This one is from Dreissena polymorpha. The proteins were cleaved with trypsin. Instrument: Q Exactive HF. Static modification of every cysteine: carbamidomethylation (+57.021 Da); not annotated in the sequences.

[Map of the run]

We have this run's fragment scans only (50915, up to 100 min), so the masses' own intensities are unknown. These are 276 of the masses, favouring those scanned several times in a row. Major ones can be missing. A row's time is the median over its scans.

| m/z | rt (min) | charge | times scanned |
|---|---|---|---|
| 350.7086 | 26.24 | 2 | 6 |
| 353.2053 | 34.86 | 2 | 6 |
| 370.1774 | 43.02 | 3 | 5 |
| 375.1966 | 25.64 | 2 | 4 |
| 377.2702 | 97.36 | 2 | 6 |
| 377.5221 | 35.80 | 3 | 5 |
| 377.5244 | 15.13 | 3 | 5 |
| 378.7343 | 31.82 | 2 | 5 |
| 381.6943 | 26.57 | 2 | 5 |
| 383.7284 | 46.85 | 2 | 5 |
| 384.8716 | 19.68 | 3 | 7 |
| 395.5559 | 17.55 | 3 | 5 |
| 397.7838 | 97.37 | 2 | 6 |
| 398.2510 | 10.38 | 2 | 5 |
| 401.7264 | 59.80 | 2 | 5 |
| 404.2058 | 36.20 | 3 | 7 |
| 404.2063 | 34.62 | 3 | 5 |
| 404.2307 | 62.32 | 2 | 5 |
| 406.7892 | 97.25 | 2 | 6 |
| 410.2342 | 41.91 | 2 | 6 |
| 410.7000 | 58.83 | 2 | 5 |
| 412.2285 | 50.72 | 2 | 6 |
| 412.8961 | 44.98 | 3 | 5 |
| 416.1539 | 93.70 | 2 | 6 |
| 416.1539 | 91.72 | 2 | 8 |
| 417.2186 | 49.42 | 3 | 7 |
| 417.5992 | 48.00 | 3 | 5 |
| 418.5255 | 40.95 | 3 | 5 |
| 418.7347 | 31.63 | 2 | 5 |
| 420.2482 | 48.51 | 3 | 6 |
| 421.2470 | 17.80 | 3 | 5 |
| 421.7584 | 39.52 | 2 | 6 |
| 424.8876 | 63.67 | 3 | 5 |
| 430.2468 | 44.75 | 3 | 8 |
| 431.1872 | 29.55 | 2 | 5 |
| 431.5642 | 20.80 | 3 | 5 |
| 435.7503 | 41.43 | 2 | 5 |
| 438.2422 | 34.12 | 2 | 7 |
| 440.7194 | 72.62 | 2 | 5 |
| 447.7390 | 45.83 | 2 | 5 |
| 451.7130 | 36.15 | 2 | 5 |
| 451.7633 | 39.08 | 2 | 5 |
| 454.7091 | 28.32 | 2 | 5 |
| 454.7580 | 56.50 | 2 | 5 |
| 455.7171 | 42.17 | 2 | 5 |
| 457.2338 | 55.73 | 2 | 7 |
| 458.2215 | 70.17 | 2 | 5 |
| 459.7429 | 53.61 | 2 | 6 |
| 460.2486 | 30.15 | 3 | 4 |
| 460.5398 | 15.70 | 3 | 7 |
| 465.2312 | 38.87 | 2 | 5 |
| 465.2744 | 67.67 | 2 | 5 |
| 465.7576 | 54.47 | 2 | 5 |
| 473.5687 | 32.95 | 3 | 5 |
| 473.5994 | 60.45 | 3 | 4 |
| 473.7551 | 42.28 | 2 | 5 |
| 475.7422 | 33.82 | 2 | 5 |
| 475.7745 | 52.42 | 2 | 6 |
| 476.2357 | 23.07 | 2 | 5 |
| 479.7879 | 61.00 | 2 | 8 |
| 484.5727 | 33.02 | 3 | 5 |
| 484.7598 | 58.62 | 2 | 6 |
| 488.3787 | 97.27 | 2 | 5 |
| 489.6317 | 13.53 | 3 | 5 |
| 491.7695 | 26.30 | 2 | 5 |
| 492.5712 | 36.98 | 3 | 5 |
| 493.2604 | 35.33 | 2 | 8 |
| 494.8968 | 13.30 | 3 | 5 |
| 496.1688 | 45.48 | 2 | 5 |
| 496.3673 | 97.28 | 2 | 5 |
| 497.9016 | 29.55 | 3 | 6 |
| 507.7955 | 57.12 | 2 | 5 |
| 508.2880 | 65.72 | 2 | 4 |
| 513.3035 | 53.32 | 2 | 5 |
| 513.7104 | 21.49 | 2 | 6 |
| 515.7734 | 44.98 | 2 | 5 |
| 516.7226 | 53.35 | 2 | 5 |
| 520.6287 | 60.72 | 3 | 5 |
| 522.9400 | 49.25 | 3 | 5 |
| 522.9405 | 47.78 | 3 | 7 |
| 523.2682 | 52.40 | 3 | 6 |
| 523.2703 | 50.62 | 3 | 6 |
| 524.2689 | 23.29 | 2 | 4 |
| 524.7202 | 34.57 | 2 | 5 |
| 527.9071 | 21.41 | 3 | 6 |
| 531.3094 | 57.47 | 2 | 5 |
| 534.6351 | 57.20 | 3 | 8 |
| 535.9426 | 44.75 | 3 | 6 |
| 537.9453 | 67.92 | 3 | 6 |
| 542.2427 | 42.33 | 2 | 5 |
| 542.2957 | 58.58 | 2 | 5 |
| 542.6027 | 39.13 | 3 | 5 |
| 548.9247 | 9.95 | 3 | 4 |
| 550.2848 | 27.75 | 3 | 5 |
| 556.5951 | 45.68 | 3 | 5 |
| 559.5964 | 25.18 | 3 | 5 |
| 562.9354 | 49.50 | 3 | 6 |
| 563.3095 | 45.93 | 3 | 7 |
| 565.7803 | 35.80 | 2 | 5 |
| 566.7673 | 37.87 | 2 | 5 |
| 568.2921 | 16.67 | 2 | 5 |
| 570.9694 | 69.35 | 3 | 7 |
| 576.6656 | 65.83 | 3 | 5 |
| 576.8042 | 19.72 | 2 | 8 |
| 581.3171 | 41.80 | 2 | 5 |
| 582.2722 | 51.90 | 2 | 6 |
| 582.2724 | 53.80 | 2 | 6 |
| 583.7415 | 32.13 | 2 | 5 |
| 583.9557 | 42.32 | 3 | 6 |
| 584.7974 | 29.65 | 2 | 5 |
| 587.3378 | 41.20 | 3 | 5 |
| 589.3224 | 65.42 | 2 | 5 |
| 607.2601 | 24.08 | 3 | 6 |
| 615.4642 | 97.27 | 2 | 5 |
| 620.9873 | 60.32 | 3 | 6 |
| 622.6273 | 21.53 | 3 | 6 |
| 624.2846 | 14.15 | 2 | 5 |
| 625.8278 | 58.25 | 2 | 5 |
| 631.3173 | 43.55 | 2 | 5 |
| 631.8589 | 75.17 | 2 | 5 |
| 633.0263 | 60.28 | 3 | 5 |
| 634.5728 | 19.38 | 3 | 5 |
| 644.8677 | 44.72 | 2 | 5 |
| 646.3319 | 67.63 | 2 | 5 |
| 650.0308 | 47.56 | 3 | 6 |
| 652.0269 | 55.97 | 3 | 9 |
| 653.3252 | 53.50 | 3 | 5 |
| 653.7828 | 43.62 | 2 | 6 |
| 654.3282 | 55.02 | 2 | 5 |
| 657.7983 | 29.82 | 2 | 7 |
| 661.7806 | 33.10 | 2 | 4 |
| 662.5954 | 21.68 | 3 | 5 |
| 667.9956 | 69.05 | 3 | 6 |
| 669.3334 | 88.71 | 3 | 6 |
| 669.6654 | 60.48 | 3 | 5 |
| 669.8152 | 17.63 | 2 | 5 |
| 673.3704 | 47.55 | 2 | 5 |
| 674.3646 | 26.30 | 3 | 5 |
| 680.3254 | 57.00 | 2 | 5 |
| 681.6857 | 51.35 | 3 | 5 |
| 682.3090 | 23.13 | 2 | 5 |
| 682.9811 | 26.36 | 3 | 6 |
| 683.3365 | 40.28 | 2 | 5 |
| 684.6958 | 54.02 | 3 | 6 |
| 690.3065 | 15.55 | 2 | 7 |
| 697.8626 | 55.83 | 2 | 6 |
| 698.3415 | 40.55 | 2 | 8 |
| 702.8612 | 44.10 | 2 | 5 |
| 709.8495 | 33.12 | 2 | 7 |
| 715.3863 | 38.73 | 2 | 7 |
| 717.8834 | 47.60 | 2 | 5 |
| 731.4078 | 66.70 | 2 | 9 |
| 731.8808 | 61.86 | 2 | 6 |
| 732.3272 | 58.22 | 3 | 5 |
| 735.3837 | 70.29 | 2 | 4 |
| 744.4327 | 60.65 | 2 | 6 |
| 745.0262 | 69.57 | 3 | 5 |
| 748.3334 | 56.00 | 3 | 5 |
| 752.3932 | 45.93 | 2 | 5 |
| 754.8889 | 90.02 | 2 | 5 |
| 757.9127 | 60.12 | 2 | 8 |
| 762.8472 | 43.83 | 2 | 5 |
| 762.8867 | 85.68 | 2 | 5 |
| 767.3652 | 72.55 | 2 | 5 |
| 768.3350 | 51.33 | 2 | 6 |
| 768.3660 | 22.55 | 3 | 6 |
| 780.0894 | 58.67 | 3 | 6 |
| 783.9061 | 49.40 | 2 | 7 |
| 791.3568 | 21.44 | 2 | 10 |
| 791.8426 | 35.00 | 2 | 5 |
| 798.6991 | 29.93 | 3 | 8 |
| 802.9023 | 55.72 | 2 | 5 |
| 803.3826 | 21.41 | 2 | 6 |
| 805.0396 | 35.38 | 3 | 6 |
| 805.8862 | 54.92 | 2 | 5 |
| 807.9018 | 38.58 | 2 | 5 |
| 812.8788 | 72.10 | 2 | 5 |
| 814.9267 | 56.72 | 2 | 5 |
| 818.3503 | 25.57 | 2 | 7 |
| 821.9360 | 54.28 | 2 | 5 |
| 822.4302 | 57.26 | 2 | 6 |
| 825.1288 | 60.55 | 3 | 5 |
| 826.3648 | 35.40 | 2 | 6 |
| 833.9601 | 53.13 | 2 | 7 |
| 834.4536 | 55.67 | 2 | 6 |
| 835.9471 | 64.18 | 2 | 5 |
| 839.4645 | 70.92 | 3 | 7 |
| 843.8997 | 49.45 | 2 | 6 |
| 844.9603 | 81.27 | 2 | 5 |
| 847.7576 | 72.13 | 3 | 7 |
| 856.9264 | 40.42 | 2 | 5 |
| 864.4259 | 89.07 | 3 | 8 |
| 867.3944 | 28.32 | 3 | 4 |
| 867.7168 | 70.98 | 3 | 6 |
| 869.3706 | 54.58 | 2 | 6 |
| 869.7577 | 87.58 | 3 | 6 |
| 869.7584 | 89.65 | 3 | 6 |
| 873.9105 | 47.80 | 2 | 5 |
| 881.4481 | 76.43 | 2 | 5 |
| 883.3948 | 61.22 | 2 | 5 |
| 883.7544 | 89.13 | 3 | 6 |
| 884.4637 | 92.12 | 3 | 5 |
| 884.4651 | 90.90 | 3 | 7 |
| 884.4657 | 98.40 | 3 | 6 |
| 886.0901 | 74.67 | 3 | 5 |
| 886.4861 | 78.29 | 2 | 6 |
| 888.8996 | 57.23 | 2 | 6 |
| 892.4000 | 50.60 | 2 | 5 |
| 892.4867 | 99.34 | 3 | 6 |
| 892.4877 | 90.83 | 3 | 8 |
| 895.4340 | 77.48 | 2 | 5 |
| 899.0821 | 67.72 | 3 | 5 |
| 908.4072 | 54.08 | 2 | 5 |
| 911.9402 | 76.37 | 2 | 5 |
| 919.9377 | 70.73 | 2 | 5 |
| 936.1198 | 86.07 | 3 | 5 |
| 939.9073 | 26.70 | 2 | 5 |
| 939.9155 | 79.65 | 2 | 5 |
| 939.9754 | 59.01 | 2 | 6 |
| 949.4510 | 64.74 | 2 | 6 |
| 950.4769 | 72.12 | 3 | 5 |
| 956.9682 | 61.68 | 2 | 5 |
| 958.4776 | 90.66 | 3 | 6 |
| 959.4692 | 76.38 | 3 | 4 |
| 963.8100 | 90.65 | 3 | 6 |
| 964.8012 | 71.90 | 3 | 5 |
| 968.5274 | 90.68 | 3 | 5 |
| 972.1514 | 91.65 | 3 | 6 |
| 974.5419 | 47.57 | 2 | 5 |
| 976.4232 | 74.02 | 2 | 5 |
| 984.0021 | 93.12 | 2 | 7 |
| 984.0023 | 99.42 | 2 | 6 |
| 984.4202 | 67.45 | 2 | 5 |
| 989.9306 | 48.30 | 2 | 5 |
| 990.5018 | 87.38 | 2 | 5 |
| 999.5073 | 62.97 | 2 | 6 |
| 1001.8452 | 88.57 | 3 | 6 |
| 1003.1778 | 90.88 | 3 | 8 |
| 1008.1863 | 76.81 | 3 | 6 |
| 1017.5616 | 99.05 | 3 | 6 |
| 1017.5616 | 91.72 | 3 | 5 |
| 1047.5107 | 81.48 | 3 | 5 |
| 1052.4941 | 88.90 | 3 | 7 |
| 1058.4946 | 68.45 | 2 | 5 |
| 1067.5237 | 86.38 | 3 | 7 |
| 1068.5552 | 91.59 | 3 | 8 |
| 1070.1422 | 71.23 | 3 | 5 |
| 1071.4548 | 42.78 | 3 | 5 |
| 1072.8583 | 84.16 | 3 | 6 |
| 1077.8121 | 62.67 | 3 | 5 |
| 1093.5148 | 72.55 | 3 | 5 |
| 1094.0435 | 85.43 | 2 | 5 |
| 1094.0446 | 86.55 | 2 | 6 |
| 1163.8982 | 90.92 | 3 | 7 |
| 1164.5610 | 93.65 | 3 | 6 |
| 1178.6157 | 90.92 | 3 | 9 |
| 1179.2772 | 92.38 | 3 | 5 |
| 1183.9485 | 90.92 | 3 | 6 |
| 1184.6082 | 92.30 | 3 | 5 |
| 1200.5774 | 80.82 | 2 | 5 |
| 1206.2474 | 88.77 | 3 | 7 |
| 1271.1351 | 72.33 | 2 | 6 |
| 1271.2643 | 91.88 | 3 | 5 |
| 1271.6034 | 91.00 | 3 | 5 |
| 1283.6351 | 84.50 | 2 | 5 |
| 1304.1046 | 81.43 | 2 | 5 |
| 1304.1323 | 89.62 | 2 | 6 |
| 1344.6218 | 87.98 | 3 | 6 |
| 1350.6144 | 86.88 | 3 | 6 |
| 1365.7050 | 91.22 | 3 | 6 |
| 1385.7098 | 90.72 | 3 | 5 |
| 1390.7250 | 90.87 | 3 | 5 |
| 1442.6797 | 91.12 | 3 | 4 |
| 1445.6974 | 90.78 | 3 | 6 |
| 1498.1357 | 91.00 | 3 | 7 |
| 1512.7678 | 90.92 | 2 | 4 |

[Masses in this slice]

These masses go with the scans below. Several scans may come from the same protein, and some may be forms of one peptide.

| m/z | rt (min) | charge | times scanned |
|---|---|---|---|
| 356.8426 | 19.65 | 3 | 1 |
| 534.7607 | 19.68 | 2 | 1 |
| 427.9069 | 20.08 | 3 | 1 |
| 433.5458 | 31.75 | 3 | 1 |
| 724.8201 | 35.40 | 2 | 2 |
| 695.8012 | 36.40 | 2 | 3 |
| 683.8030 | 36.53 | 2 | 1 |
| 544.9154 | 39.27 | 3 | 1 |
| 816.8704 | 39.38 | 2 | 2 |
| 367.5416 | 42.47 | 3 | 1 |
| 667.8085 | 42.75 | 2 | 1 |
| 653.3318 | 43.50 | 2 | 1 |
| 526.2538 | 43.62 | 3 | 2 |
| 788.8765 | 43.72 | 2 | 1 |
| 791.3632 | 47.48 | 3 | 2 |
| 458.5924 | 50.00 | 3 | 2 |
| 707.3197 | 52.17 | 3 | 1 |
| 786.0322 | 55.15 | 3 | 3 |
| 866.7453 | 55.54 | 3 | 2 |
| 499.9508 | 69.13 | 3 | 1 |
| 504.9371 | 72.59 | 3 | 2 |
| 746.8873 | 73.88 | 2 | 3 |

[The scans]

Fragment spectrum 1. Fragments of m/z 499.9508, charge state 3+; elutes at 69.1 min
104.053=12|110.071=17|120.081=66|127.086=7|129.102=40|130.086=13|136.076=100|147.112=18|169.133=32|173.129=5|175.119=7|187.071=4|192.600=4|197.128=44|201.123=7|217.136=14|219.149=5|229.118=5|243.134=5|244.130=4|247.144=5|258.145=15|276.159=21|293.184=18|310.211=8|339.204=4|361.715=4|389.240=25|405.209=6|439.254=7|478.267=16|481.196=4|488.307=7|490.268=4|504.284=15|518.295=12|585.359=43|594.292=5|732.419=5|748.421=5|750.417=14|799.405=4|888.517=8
Top candidate: VFKDLFYPVIEK [0.99]
From: Arginine kinase (DPMN_086967, A0A9D4KTA2)
Peak identities:
imm F	120.08
y1-H2O+	129.10
y1-NH3+	130.09
imm Y	136.08
y1+	147.11
internal PV-CO	169.13
internal PV	197.13
internal DL-CO	201.12
a2+	219.15
internal DL	229.12
internal IE	243.13
internal KD	244.13
b2+	247.14
y2-H2O+	258.15
y5++	293.18
internal PVI	310.21
y3+	389.24
internal PVIE	439.25
y4+	488.31
b4+	490.27
internal FKDL	504.28
y5+	585.36
y6+	748.42
b6+	750.42

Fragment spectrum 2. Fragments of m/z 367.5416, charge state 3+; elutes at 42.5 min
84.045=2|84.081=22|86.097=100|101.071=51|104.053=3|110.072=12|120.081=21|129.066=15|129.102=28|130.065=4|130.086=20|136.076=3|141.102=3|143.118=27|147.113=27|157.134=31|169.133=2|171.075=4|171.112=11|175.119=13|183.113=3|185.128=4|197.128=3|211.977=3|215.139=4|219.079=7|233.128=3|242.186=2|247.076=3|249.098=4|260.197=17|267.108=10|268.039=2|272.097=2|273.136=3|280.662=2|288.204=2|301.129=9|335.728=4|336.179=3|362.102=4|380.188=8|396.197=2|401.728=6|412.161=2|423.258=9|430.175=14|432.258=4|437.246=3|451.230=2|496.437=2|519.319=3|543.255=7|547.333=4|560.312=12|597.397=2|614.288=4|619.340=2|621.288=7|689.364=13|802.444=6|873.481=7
Top candidate: GAVAIEHYLK [0.99]
From: Arginine kinase (DPMN_086967, A0A9D4KTA2)
Peak identities:
imm E-H2O	84.05
imm K-NH3	84.08
imm L/I	86.10
a2+	101.07
imm H	110.07
b2+	129.07
y1-H2O+	129.10
y1-NH3+	130.09
imm Y	136.08
internal AV-CO	143.12
y1+	147.11
internal AI-CO	157.13
internal AV	171.11
internal AI	185.13
y2-H2O+	242.19
internal EH-H2O	249.10
y2+	260.20
internal EH	267.11
internal HY-CO	273.14
y4++	280.66
internal HY	301.13
y5-H2O++	336.18
y6++	401.73
y3+	423.26
y7++	437.25
internal AIEH	451.23
internal IEHY	543.26
y4+	560.31
y5+	689.36
y6+	802.44
y7+	873.48

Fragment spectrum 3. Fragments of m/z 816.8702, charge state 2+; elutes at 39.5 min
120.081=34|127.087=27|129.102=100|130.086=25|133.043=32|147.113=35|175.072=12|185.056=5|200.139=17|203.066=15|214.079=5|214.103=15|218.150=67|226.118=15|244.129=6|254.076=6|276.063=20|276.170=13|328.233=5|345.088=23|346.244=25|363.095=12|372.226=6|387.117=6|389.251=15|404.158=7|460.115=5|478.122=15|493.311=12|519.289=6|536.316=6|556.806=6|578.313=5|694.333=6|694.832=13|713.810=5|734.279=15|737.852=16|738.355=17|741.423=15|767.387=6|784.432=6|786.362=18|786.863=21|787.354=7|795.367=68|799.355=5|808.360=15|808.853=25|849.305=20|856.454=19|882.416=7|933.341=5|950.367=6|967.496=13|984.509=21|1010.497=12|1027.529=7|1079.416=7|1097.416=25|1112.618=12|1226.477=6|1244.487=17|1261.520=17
Top candidate: DSCDKQDTFFK(carb)AK [0.90]
From: Vitellogenin domain-containing protein (DPMN_192633, A0A9D4BFA6)
Peak identities:
imm F	120.08
y1-H2O+	129.10
y1-NH3+	130.09
imm C(cam)	133.04
y1+	147.11
a2+	175.07
b2-H2O+	185.06
y2-H2O+	200.14
b2+	203.07
y2+	218.15
internal DK	244.13
internal CD	276.06
b3-H2O+	345.09
b3+	363.10
y3-NH3+	372.23
y3+	389.25
internal CDK	404.16
b4-H2O+	460.12
b4+	478.12
y4-NH3+	519.29
y4+	536.32
y9++	578.31
b6+	734.28
y6+	784.43
prec-NH3++	808.36
b7+	849.31
b8-NH3+	933.34
b8+	950.37
y8-NH3+	1010.50
y8+	1027.53
b9-H2O+	1079.42
b9+	1097.42
b10-H2O+	1226.48
b10+	1244.49

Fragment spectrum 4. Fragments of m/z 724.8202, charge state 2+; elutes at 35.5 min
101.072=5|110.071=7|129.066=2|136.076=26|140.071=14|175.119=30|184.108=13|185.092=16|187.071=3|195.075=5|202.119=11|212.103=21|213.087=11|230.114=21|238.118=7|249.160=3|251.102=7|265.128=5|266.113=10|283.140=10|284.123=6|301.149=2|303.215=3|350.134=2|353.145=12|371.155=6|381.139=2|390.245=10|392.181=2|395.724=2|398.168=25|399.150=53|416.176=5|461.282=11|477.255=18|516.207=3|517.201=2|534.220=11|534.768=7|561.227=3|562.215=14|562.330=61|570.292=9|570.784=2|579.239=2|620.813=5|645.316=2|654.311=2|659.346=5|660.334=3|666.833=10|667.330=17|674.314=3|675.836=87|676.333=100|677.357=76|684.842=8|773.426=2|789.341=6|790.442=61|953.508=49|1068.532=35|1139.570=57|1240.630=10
Top candidate: no reliable match

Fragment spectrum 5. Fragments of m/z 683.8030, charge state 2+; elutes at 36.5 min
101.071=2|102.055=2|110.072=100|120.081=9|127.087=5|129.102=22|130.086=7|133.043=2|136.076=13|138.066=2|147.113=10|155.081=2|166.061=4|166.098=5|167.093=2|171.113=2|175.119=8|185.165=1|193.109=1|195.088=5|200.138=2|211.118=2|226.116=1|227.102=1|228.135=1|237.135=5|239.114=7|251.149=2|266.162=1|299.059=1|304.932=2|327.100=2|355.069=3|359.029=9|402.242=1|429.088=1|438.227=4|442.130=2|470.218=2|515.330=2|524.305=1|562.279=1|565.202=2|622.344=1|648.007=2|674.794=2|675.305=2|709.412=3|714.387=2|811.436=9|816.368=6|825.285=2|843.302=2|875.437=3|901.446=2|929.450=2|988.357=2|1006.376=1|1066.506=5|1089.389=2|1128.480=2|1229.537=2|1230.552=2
Top candidate: HTYM(diox)YDYTIK [0.90]
From: Vitellogenin domain-containing protein (DPMN_192633, A0A9D4BFA6)
Peak identities:
imm H	110.07
y1-H2O+	129.10
y1-NH3+	130.09
imm Y	136.08
y1+	147.11
a2+	211.12
b2+	239.11
internal YM(diox)	327.10
internal M(diox)YD	442.13
y4+	524.31
b4+	565.20
prec-H2O++	674.79
b6-H2O+	825.29
b6+	843.30
b7-H2O+	988.36
b7+	1006.38
b8-H2O+	1089.39
y8+	1128.48
y9+	1229.54

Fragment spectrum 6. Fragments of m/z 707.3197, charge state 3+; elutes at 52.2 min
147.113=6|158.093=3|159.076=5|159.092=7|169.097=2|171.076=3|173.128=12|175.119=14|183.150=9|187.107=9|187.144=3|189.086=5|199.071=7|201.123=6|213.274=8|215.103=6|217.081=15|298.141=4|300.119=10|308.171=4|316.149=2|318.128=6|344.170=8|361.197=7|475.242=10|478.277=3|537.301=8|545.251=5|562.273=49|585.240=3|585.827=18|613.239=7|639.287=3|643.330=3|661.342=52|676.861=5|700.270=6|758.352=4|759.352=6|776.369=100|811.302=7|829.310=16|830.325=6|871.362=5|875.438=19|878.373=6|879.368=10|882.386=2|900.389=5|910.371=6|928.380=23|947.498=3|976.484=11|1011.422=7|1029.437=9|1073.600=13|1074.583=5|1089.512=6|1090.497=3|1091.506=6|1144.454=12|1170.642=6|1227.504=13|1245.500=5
Top candidate: GTMGEHSEVTDTVDVSNWR [0.99]
From: Arginine kinase (DPMN_086967, A0A9D4KTA2)
Peak identities:
y1-NH3+	158.09
b2+	159.08
imm W	159.09
internal VS-H2O	169.10
internal VT-CO	173.13
y1+	175.12
internal VS	187.11
internal SE-CO	189.09
internal SE-H2O	199.07
internal VT	201.12
internal VD	215.10
internal SE	217.08
internal SEV-H2O	298.14
internal TDT-H2O	300.12
internal SEV	316.15
internal TDT	318.13
y2-NH3+	344.17
y2+	361.20
y3+	475.24
y4-NH3+	545.25
y4+	562.27
a6+	585.24
b6+	613.24
y5-H2O+	643.33
y5+	661.34
b7+	700.27
y6-H2O+	758.35
y6-NH3+	759.35
y6+	776.37
b8-H2O+	811.30
b8+	829.31
b17-H2O++	871.36
y7+	875.44
a9+	900.39
b9-H2O+	910.37
b9+	928.38
y8+	976.48
b10-H2O+	1011.42
b10+	1029.44
y9+	1091.51
b11+	1144.45
b12-H2O+	1227.50
b12+	1245.50

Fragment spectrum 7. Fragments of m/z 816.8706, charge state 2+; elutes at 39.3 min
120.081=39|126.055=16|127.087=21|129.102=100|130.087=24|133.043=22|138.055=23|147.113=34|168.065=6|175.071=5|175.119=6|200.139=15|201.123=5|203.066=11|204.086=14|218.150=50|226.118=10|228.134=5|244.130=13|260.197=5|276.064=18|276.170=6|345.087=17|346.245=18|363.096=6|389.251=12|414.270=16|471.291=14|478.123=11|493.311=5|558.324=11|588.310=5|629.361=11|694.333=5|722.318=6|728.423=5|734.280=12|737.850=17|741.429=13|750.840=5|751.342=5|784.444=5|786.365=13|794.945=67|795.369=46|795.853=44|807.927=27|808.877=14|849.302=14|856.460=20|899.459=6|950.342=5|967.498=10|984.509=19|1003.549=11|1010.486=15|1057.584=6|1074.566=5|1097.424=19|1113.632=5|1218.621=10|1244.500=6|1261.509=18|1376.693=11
Same precursor as scan 3 and at about the same time. A modification may sit on another residue here, which would move the fragments between the two sites. Recurring here: that scan's b2+, b3+, b4+, y1+ and y2+.
Top candidate: DSCDK(carb)QDTFFKAK [0.55]; else DSCDKQDTFFK(carb)AK [0.30]
Same sequence; the site is what is uncertain.
From: Vitellogenin domain-containing protein (DPMN_192633, A0A9D4BFA6)
Peak identities (top candidate):
imm F	120.08
y1-H2O+	129.10
y1-NH3+	130.09
imm C(cam)	133.04
y1+	147.11
a2+	175.07
y2-H2O+	200.14
y2-NH3+	201.12
b2+	203.07
y2+	218.15
b3-H2O+	345.09
y3+	346.25
b3+	363.10
b4+	478.12
y4+	493.31
y6+	741.43
y12-NH3++	750.84
y12-NH3++ iso1	751.34
y7+	856.46
y8+	984.51

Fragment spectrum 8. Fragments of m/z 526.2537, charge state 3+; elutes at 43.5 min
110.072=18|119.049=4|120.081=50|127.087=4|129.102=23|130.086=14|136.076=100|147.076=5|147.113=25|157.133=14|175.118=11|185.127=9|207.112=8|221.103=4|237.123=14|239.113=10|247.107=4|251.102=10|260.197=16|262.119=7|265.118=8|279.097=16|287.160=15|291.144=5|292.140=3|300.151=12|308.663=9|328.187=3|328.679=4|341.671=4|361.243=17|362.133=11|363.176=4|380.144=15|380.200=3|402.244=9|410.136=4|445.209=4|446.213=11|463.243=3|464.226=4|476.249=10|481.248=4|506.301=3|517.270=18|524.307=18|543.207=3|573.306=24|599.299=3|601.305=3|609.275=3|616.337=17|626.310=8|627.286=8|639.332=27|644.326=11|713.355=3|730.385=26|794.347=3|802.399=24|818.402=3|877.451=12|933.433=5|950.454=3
Top candidate: AK(carb)HTYMYDYTIK [0.75]; else (carb)-AKHTYMYDYTIK [0.15]
Same sequence; the site is what is uncertain.
From: Vitellogenin domain-containing protein (DPMN_192633, A0A9D4BFA6)
Peak identities (top candidate):
imm H	110.07
y1-H2O+	129.10
y1-NH3+	130.09
imm Y	136.08
y1+	147.11
internal HT-H2O	221.10
internal TY-CO	237.12
internal HT	239.11
internal TY-H2O	247.11
internal YD-CO	251.10
y2+	260.20
internal TY	265.12
internal YD	279.10
y3+	361.24
internal DYT-H2O	362.13
b3-NH3+	363.18
internal DYT	380.14
b3+	380.20
internal MYD	410.14
b4-H2O+	463.24
b4-NH3+	464.23
b4+	481.25
y4-H2O+	506.30
y4+	524.31
internal YDYT	543.21
b5-H2O+	626.31
b5-NH3+	627.29
y5+	639.33
b5+	644.33
y6+	802.40
y7+	933.43

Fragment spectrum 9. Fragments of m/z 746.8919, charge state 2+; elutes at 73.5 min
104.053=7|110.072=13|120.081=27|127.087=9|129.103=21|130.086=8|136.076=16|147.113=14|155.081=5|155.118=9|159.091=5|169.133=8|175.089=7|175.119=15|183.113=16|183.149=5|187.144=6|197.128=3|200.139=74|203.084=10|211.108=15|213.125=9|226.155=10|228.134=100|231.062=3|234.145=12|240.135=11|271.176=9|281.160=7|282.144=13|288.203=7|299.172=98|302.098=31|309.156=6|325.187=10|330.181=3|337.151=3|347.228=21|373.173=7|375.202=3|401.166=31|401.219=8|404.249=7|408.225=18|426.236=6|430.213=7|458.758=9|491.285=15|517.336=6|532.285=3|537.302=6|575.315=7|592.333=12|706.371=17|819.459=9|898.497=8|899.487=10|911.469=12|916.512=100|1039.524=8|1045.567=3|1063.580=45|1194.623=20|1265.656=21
Top candidate: NLAMFPLNTSGSLK [0.99]
From: Arginine kinase (DPMN_086967, A0A9D4KTA2)
Peak identities:
imm M	104.05
imm F	120.08
y1-H2O+	129.10
y1-NH3+	130.09
y1+	147.11
internal AM-CO	175.09
a2+	200.14
internal AM	203.08
b2-NH3+	211.11
b2+	228.13
a3+	271.18
b3-H2O+	281.16
b3-NH3+	282.14
b3+	299.17
internal PLN	325.19
y3+	347.23
y4+	404.25
internal PLNT	426.24
b4+	430.21
y9++	458.76
y5+	491.29
y6+	592.33
y7+	706.37
y8+	819.46
y9-H2O+	898.50
y9-NH3+	899.49
y9+	916.51
y10-H2O+	1045.57
y10+	1063.58
y11+	1194.62
y12+	1265.66

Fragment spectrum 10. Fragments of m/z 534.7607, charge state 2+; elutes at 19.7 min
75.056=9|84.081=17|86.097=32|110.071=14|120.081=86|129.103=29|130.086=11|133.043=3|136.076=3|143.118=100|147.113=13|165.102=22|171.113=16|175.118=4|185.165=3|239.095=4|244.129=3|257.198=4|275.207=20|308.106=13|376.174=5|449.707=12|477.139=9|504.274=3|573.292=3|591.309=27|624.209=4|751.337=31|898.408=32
Top candidate: GIFCSNDKK [0.99]
From: Arginine kinase (DPMN_086967, A0A9D4KTA2)
Peak identities:
imm K-NH3	84.08
imm L/I	86.10
imm F	120.08
y1-H2O+	129.10
y1-NH3+	130.09
imm C(cam)	133.04
a2+	143.12
y1+	147.11
b2+	171.11
y4-NH3++	244.13
y2-H2O+	257.20
y2+	275.21
internal FC	308.11
y6++	376.17
y7++	449.71
internal CSND	477.14
y4+	504.27
y5-H2O+	573.29
y5+	591.31
y6+	751.34
y7+	898.41

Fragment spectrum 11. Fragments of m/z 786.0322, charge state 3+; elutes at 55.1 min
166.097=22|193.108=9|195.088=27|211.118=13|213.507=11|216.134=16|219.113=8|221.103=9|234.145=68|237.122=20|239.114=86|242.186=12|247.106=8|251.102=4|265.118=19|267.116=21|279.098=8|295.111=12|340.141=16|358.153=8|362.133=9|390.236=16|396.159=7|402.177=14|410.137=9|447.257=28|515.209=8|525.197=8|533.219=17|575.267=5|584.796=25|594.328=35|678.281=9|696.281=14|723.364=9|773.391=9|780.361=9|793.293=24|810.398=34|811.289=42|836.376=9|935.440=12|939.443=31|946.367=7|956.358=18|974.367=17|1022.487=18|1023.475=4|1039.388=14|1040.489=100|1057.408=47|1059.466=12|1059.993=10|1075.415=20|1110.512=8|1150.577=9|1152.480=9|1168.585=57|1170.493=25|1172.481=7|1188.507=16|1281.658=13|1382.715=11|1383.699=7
Top candidate: HTYMYDYTIKTESEFGGVSK [0.99]
From: Vitellogenin domain-containing protein (DPMN_192633, A0A9D4BFA6)
Peak identities:
a2+	211.12
y2-H2O+	216.13
b2-H2O+	221.10
y2+	234.15
internal TY-CO	237.12
b2+	239.11
internal IK	242.19
internal TY-H2O	247.11
internal YD-CO	251.10
internal TY	265.12
b4++	267.12
internal YD	279.10
internal YM	295.11
y4+	390.24
internal TYM	396.16
b3+	402.18
internal MYD	410.14
y5+	447.26
b4-H2O+	515.21
b4+	533.22
y11++	584.80
y6+	594.33
b5-H2O+	678.28
b5+	696.28
y7+	723.36
y14++	773.39
prec-NH3+++	780.36
b6-H2O+	793.29
y8+	810.40
y9+	939.44
b7-H2O+	956.36
b7+	974.37
y10-H2O+	1022.49
y10-NH3+	1023.48
y10+	1040.49
b8-H2O+	1057.41
b8+	1075.42
y11-H2O+	1150.58
y11+	1168.59
b9-H2O+	1170.49
b9+	1188.51
y12+	1281.66
y13+	1382.72

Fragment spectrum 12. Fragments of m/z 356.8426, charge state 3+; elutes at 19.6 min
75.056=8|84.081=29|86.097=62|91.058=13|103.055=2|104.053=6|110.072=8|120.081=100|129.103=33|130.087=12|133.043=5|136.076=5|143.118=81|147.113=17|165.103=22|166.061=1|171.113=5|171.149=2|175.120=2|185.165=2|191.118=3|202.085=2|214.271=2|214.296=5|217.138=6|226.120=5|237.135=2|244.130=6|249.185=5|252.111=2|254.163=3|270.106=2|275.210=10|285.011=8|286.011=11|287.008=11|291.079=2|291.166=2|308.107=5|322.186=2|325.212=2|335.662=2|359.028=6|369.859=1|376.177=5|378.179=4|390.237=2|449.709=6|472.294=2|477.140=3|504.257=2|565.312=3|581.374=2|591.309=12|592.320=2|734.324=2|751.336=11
The same neutral mass as scan 10, at another charge and at about the same time. Shared peaks include scan 10's b2+, y1+, y2+, y5+, y6+, y6++ and y7++.
Top candidate: GIFCSNDKK [0.99]
From: Arginine kinase (DPMN_086967, A0A9D4KTA2)
Peak identities:
imm K-NH3	84.08
imm L/I	86.10
imm F	120.08
y1-H2O+	129.10
y1-NH3+	130.09
imm C(cam)	133.04
a2+	143.12
y1+	147.11
b2+	171.11
internal SN	202.09
y4-NH3++	244.13
y2+	275.21
internal FC	308.11
y6++	376.18
y3+	390.24
y7++	449.71
internal CSND	477.14
y5+	591.31
y6-NH3+	734.32
y6+	751.34

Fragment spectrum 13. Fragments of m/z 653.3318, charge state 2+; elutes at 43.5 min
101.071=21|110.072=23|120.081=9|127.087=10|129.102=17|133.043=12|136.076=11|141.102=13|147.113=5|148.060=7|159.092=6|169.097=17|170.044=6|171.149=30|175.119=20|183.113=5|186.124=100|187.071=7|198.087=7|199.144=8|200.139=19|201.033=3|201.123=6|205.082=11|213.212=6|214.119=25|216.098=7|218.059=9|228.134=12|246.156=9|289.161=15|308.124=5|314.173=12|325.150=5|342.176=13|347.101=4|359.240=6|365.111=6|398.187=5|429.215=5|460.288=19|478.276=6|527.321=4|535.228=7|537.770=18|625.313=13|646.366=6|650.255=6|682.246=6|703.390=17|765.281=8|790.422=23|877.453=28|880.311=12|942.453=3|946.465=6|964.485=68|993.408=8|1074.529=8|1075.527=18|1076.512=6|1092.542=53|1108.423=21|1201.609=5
Top candidate: NVQSSSGWTIAR [0.99]
From: Arginine kinase (DPMN_086967, A0A9D4KTA2)
Peak identities:
imm Q	101.07
imm W	159.09
y1+	175.12
a2+	186.12
internal QS-H2O	198.09
internal VQ-CO	200.14
b2+	214.12
internal QS	216.10
internal VQ	228.13
y2+	246.16
b3-NH3+	325.15
b3+	342.18
y3+	359.24
y4+	460.29
y10-H2O++	537.77
y5+	646.37
y6+	703.39
y7+	790.42
y8+	877.45
y9-H2O+	946.47
y9+	964.49
y10-H2O+	1074.53
y10-NH3+	1075.53
y10+	1092.54

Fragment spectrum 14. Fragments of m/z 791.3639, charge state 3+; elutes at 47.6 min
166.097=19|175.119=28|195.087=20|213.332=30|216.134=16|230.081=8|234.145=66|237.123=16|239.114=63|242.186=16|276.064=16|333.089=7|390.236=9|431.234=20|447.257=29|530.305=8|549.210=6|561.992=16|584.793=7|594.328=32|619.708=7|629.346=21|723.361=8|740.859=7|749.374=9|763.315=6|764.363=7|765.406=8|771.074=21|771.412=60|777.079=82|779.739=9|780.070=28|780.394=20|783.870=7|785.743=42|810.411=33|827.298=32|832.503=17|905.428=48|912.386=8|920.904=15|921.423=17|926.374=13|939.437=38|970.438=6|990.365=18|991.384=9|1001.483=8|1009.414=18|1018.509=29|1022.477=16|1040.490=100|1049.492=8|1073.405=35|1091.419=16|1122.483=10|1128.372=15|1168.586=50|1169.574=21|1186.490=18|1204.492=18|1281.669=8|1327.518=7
Compared with scan 11, the neutral mass is about 16.00 Da heavier. Recurring here: scan 11's y6+, y7+, y8+, y9+, y10+, y11+, y11++ and y12+. Moved by the same mass: that scan's b4+ to 549.21, b7+ to 990.37, b8+ to 1091.42, b9+ to 1204.49.
Top candidate: HTYM(ox)YDYTIKTESEFGGVSK [0.99]
From: Vitellogenin domain-containing protein (DPMN_192633, A0A9D4BFA6)
Peak identities:
y2-H2O+	216.13
y2+	234.15
b2+	239.11
internal IK	242.19
y4+	390.24
y5+	447.26
b4+	549.21
y11++	584.79
y6+	594.33
y7+	723.36
y8+	810.41
b6+	827.30
y9-H2O+	921.42
b7-CH4SO+	926.37
y9+	939.44
b7+	990.37
y10-H2O+	1022.48
y10+	1040.49
b8-H2O+	1073.41
b8+	1091.42
y11+	1168.59
b9-H2O+	1186.49
b9+	1204.49
y12+	1281.67

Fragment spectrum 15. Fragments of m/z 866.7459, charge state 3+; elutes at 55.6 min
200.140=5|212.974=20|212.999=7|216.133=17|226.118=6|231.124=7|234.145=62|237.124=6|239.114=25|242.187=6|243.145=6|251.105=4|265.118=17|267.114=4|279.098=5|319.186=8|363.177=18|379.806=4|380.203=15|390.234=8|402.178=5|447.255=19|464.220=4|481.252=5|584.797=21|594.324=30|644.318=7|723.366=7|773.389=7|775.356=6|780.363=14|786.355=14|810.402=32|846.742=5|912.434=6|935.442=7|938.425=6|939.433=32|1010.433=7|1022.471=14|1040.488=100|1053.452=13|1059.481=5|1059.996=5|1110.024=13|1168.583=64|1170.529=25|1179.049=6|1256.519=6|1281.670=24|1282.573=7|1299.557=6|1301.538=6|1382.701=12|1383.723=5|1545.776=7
Against scan 11, the neutral mass is about 242.14 Da heavier. The peaks in common include scan 11's y8+, y9+, y10+, y11+, y11++, y12+, y13+ and y14++. Shifted by that mass: that scan's b2+ to 481.25 (b4+ here), b3+ to 644.32 (b5+ here), b4+ to 775.36 (b6+ here), b5+ to 938.43 (b7+ here).
Top candidate: AK(carb)HTYMYDYTIKTESEFGGVSK [0.75]; else (carb)-AKHTYMYDYTIKTESEFGGVSK [0.15]
Same sequence; the site is what is uncertain.
From: Vitellogenin domain-containing protein (DPMN_192633, A0A9D4BFA6)
Peak identities (top candidate):
y2-H2O+	216.13
b2-NH3+	226.12
y2+	234.15
internal TY-CO	237.12
internal HT	239.11
internal IK	242.19
b2+	243.15
internal TY	265.12
internal YD	279.10
b3-NH3+	363.18
b3+	380.20
y4+	390.23
internal HTY	402.18
y5+	447.26
b4-NH3+	464.22
b4+	481.25
y11++	584.80
y6+	594.32
b5+	644.32
y7+	723.37
y14++	773.39
b6+	775.36
y8+	810.40
y16++	912.43
b7+	938.43
y9+	939.43
y10-H2O+	1022.47
y10+	1040.49
b8+	1053.45
y18++	1059.48
y19++	1110.02
y11+	1168.58
y12+	1281.67
b10-H2O+	1299.56
y13+	1382.70
y14+	1545.78

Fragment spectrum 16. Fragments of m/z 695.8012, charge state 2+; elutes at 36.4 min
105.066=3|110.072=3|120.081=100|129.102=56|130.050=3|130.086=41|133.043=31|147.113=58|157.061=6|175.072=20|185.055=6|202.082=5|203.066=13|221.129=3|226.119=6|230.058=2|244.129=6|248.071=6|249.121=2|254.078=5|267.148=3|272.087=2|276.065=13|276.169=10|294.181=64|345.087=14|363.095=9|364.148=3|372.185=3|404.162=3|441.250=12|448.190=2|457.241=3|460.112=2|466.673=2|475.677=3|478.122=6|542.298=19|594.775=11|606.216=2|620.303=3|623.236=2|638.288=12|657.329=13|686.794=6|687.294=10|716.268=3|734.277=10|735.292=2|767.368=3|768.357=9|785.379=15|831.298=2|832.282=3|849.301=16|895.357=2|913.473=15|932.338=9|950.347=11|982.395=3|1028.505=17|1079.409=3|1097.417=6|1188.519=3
Relative to scan 3, the neutral mass is about 242.14 Da lighter. Recurring here: scan 3's b2+, b3+, b4+, b6+, b7+, b8+, b9+ and y1+. Shifted by that mass, divided by the ion's charge: scan 3's y4+ to 294.18 (y2+ here), y6+ to 542.30 (y4+ here), y8+ to 785.38 (y6+ here), y9++ to 457.24 (y7++ here).
Top candidate: DSCDKQDTFFK [0.99]
From: Vitellogenin domain-containing protein (DPMN_192633, A0A9D4BFA6)
Peak identities:
imm F	120.08
y1-H2O+	129.10
y1-NH3+	130.09
imm C(cam)	133.04
y1+	147.11
a2+	175.07
b2-H2O+	185.06
b2+	203.07
internal TF-CO	221.13
internal SC-H2O	230.06
internal DK	244.13
internal SC	248.07
internal TF	249.12
internal CD	276.07
y2-H2O+	276.17
y2+	294.18
b3-H2O+	345.09
b3+	363.10
internal DTF	364.15
internal DKQ	372.19
internal CDK	404.16
y3+	441.25
y7++	457.24
b4-H2O+	460.11
b8-H2O++	466.67
b8++	475.68
b4+	478.12
y4+	542.30
y9++	594.78
b5+	606.22
y10++	638.29
y5+	657.33
prec-H2O++	686.79
prec-NH3++	687.29
b6-H2O+	716.27
b6+	734.28
y6-H2O+	767.37
y6-NH3+	768.36
y6+	785.38
b7-H2O+	831.30
b7-NH3+	832.28
b7+	849.30
y7+	913.47
b8-H2O+	932.34
b8+	950.35
y8+	1028.51
b9-H2O+	1079.41
b9+	1097.42
y9+	1188.52

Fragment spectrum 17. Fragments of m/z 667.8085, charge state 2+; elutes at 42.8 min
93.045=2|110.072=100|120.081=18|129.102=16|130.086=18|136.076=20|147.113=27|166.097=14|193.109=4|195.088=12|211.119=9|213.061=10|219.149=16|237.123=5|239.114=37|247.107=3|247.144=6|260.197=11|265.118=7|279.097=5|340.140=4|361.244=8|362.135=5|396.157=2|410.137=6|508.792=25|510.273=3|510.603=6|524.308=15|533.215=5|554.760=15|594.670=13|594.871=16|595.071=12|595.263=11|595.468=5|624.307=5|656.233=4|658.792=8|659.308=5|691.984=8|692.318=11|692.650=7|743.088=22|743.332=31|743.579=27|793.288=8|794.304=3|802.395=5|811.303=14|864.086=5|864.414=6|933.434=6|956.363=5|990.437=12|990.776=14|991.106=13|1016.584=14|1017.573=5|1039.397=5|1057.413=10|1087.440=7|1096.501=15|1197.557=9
Compared with scan 5, the neutral mass is about 31.99 Da lighter. The peaks in common include that scan's b2+, y1+ and y4+. Moved by the same mass: that scan's b4+ to 533.22, b6+ to 811.30, y8+ to 1096.50, y9+ to 1197.56.
Top candidate: HTYMYDYTIK [0.99]
From: Vitellogenin domain-containing protein (DPMN_192633, A0A9D4BFA6)
Peak identities:
imm H	110.07
y1-H2O+	129.10
y1-NH3+	130.09
imm Y	136.08
y1+	147.11
a2+	211.12
internal TY-CO	237.12
b2+	239.11
internal TY-H2O	247.11
y2+	260.20
internal TY	265.12
internal YD	279.10
y3+	361.24
internal TYM	396.16
internal MYD	410.14
y4+	524.31
b4+	533.22
b6-H2O+	793.29
y6+	802.40
b6+	811.30
y7+	933.43
b7-H2O+	956.36
b8-H2O+	1057.41
y8+	1096.50
y9+	1197.56

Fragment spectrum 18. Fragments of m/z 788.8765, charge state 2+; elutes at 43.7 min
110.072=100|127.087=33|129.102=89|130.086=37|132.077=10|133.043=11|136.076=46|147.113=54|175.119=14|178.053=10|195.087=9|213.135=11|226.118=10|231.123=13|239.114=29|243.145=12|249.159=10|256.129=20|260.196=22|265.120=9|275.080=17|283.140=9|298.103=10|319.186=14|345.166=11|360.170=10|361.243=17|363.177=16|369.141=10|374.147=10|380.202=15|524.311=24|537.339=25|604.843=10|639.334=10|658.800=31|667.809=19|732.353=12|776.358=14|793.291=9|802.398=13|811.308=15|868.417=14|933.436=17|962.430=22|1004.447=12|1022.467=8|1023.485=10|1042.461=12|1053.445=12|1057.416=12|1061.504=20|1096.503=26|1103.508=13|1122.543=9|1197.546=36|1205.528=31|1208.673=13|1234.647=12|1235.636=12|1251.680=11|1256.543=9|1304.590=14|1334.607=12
Compared with scan 17, this peptide measures about 242.14 Da heavier. Shared peaks include that scan's y1+, y2+, y3+, y4+, y6+, y7+, y8+ and y9+. Moved by the same mass: scan 17's b6+ to 1053.45 (b8+ here).
Top candidate: AK(carb)HTYMYDYTIK [0.55]; else (carb)-AKHTYMYDYTIK [0.30]
Same sequence; the site is what is uncertain.
From: Vitellogenin domain-containing protein (DPMN_192633, A0A9D4BFA6)
Peak identities (top candidate):
imm H	110.07
y1-H2O+	129.10
y1-NH3+	130.09
imm Y	136.08
y1+	147.11
b2-NH3+	226.12
internal HT	239.11
b2+	243.15
y2+	260.20
internal TY	265.12
y3+	361.24
b3-NH3+	363.18
b3+	380.20
y4+	524.31
y5+	639.33
y10-H2O++	658.80
y10++	667.81
y6+	802.40
y7+	933.44
b8+	1053.45
y8+	1096.50
y9+	1197.55
y10+	1334.61

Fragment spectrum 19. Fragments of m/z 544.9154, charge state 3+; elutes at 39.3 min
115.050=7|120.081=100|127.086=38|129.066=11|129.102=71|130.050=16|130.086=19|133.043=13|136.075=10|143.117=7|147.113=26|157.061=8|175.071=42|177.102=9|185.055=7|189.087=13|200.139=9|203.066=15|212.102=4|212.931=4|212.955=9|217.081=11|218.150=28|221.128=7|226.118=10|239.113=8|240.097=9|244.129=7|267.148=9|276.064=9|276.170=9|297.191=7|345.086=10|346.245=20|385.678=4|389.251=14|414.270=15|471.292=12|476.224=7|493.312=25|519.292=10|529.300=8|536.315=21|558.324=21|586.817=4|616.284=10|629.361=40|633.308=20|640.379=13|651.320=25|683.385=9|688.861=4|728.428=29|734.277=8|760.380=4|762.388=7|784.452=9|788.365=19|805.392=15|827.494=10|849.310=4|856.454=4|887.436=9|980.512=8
Same neutral mass as scan 3, at another charge and at about the same time. The peaks in common include scan 3's b2+, b6+, b7+, y1+, y2+, y3+ and y4+.
Top candidate: DSCDKQDTFFK(carb)AK [0.80]; else DSCDK(carb)QDTFFKAK [0.10]
Same sequence; the site is what is uncertain.
From: Vitellogenin domain-containing protein (DPMN_192633, A0A9D4BFA6)
Peak identities (top candidate):
imm F	120.08
y1-H2O+	129.10
y1-NH3+	130.09
imm C(cam)	133.04
y1+	147.11
a2+	175.07
b2-H2O+	185.06
y2-H2O+	200.14
b2+	203.07
y2+	218.15
b3-H2O+	345.09
y3+	389.25
y4-NH3+	519.29
y4+	536.32
y5+	683.39
b6+	734.28
b7+	849.31

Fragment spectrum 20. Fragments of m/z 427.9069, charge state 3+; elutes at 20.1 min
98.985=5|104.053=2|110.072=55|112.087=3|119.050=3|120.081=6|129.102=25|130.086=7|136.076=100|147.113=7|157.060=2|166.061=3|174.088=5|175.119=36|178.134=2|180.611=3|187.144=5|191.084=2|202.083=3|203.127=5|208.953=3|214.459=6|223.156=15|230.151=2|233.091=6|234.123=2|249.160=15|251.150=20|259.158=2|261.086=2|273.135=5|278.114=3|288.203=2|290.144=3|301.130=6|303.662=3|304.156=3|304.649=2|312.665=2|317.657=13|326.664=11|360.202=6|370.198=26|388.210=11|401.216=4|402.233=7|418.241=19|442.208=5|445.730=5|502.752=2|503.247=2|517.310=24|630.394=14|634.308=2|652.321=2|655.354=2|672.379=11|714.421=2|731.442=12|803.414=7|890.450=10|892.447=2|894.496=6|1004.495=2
Top candidate: HLHYTLVKDR [0.99]
From: Alpha-1,4 glucan phosphorylase (DPMN_089212, A0A9D4KVJ3)
Peak identities:
imm H	110.07
imm R-NH3	112.09
imm Y	136.08
y1+	175.12
a2+	223.16
b2+	251.15
y4++	259.16
internal HY-CO	273.14
y2+	290.14
internal HY	301.13
b5-H2O++	317.66
b5++	326.66
b3-H2O+	370.20
b3+	388.21
y3-NH3+	401.22
y3+	418.24
y4+	517.31
y5+	630.39
b5-H2O+	634.31
b5+	652.32
y6-NH3+	714.42
y6+	731.44
y7+	894.50
Likely interfering peptide: LYNSMNRPGTK (3+), giving y1+ 147.11, y4+ 402.23, y6+ 672.38, y7+ 803.41, y8+ 890.45, y9+ 1004.50

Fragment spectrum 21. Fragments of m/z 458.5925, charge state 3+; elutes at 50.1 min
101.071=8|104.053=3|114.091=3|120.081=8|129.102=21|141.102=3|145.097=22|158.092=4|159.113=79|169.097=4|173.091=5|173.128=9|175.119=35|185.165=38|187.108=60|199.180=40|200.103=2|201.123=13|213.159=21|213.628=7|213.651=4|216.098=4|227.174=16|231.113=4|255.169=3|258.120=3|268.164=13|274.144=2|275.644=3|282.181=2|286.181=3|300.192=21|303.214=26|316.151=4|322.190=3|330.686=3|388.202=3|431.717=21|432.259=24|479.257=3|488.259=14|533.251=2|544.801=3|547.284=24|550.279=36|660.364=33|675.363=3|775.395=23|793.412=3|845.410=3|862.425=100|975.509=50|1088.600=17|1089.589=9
Top candidate: no reliable match

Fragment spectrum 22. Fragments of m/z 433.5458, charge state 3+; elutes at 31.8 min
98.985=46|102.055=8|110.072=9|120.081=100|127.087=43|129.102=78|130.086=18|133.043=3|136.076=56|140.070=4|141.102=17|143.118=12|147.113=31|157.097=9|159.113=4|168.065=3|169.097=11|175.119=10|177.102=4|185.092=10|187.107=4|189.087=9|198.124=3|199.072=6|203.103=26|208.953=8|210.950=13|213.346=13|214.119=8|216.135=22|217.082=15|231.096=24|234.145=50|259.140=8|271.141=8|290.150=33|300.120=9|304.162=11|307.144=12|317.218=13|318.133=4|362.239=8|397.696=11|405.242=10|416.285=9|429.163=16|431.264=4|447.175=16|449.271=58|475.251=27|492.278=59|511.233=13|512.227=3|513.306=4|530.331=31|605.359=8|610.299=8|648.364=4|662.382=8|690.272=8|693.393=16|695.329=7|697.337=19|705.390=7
Top candidate: TESEFGGVSK(carb)SK [0.90]
From: Vitellogenin domain-containing protein (DPMN_192633, A0A9D4BFA6)
Peak identities:
imm E	102.06
imm F	120.08
y1-H2O+	129.10
y1-NH3+	130.09
y1+	147.11
a2+	203.10
internal GGV	214.12
y2-H2O+	216.14
b2+	231.10
y2+	234.15
b3-H2O+	300.12
b3+	318.13
y3+	405.24
b4-H2O+	429.16
b4+	447.18
y4-NH3+	475.25
y4+	492.28
y6+	648.36
b7-H2O+	690.27
y7+	705.39

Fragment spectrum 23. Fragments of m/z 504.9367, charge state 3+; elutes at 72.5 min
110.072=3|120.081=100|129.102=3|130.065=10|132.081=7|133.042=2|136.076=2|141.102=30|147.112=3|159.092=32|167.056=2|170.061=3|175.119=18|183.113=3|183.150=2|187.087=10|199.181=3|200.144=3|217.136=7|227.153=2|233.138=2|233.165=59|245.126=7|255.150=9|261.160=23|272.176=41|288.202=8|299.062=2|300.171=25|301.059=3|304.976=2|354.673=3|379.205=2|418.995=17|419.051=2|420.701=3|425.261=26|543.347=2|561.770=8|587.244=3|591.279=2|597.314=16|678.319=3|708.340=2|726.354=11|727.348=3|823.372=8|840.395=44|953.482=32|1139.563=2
Top candidate: FLLWINEGDHLR [0.99]
From: Arginine kinase (DPMN_086967, A0A9D4KTA2)
Peak identities:
imm H	110.07
imm F	120.08
imm W	159.09
y1+	175.12
a2+	233.17
b2+	261.16
internal LW-CO	272.18
y2+	288.20
internal LW	300.17
y6-H2O++	354.67
y7++	420.70
y3+	425.26
y9-NH3++	561.77
y5+	597.31
y6-H2O+	708.34
y6+	726.35
y7-NH3+	823.37
y7+	840.40
y8+	953.48
y9+	1139.56

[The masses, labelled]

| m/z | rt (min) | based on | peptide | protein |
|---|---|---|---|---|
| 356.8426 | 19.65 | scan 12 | GIFCSNDKK | Arginine kinase (A0A9D4KTA2) |
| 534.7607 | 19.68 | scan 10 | GIFCSNDKK | Arginine kinase (A0A9D4KTA2) |
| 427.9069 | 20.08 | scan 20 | HLHYTLVKDR | Alpha-1,4 glucan phosphorylase (A0A9D4KVJ3) |
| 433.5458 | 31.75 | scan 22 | TESEFGGVSK(carb)SK | Vitellogenin domain-containing protein (A0A9D4BFA6) |
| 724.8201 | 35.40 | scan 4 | unlabelled | - |
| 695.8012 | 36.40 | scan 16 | DSCDKQDTFFK | Vitellogenin domain-containing protein (A0A9D4BFA6) |
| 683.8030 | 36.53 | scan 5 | HTYM(diox)YDYTIK | Vitellogenin domain-containing protein (A0A9D4BFA6) |
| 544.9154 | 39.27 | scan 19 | DSCDKQDTFFK(carb)AK (site uncertain) | Vitellogenin domain-containing protein (A0A9D4BFA6) |
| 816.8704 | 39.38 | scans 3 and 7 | DSCDKQDTFFK(carb)AK | Vitellogenin domain-containing protein (A0A9D4BFA6) |
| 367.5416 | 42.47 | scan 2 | GAVAIEHYLK | Arginine kinase (A0A9D4KTA2) |
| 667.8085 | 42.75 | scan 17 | HTYMYDYTIK | Vitellogenin domain-containing protein (A0A9D4BFA6) |
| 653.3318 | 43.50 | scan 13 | NVQSSSGWTIAR | Arginine kinase (A0A9D4KTA2) |
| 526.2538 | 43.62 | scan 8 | AK(carb)HTYMYDYTIK (site uncertain) | Vitellogenin domain-containing protein (A0A9D4BFA6) |
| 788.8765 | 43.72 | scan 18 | AK(carb)HTYMYDYTIK (site uncertain) | Vitellogenin domain-containing protein (A0A9D4BFA6) |
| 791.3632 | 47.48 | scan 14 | HTYM(ox)YDYTIKTESEFGGVSK | Vitellogenin domain-containing protein (A0A9D4BFA6) |
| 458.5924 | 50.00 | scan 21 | unlabelled | - |
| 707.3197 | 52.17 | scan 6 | GTMGEHSEVTDTVDVSNWR | Arginine kinase (A0A9D4KTA2) |
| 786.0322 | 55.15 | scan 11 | HTYMYDYTIKTESEFGGVSK | Vitellogenin domain-containing protein (A0A9D4BFA6) |
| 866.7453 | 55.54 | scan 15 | AK(carb)HTYMYDYTIKTESEFGGVSK (site uncertain) | Vitellogenin domain-containing protein (A0A9D4BFA6) |
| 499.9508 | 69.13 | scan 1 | VFKDLFYPVIEK | Arginine kinase (A0A9D4KTA2) |
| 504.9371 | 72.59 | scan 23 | FLLWINEGDHLR | Arginine kinase (A0A9D4KTA2) |
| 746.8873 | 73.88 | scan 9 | NLAMFPLNTSGSLK | Arginine kinase (A0A9D4KTA2) |

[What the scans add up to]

- Scans 1, 2, 6, 9, 10, 12, 13 and 23: 7 peptides of Arginine kinase (DPMN_086967, A0A9D4KTA2). These scans cover residues 68-79, 104-115, 159-172, 243-263, 283-292 and 354-372 of its 401 residues.
- Scans 3, 5, 7, 8, 11, 14, 15, 16, 17, 18, 19 and 22: 7 peptides of Vitellogenin domain-containing protein (DPMN_192633, A0A9D4BFA6). These scans cover residues 36-70 of its 1555 residues.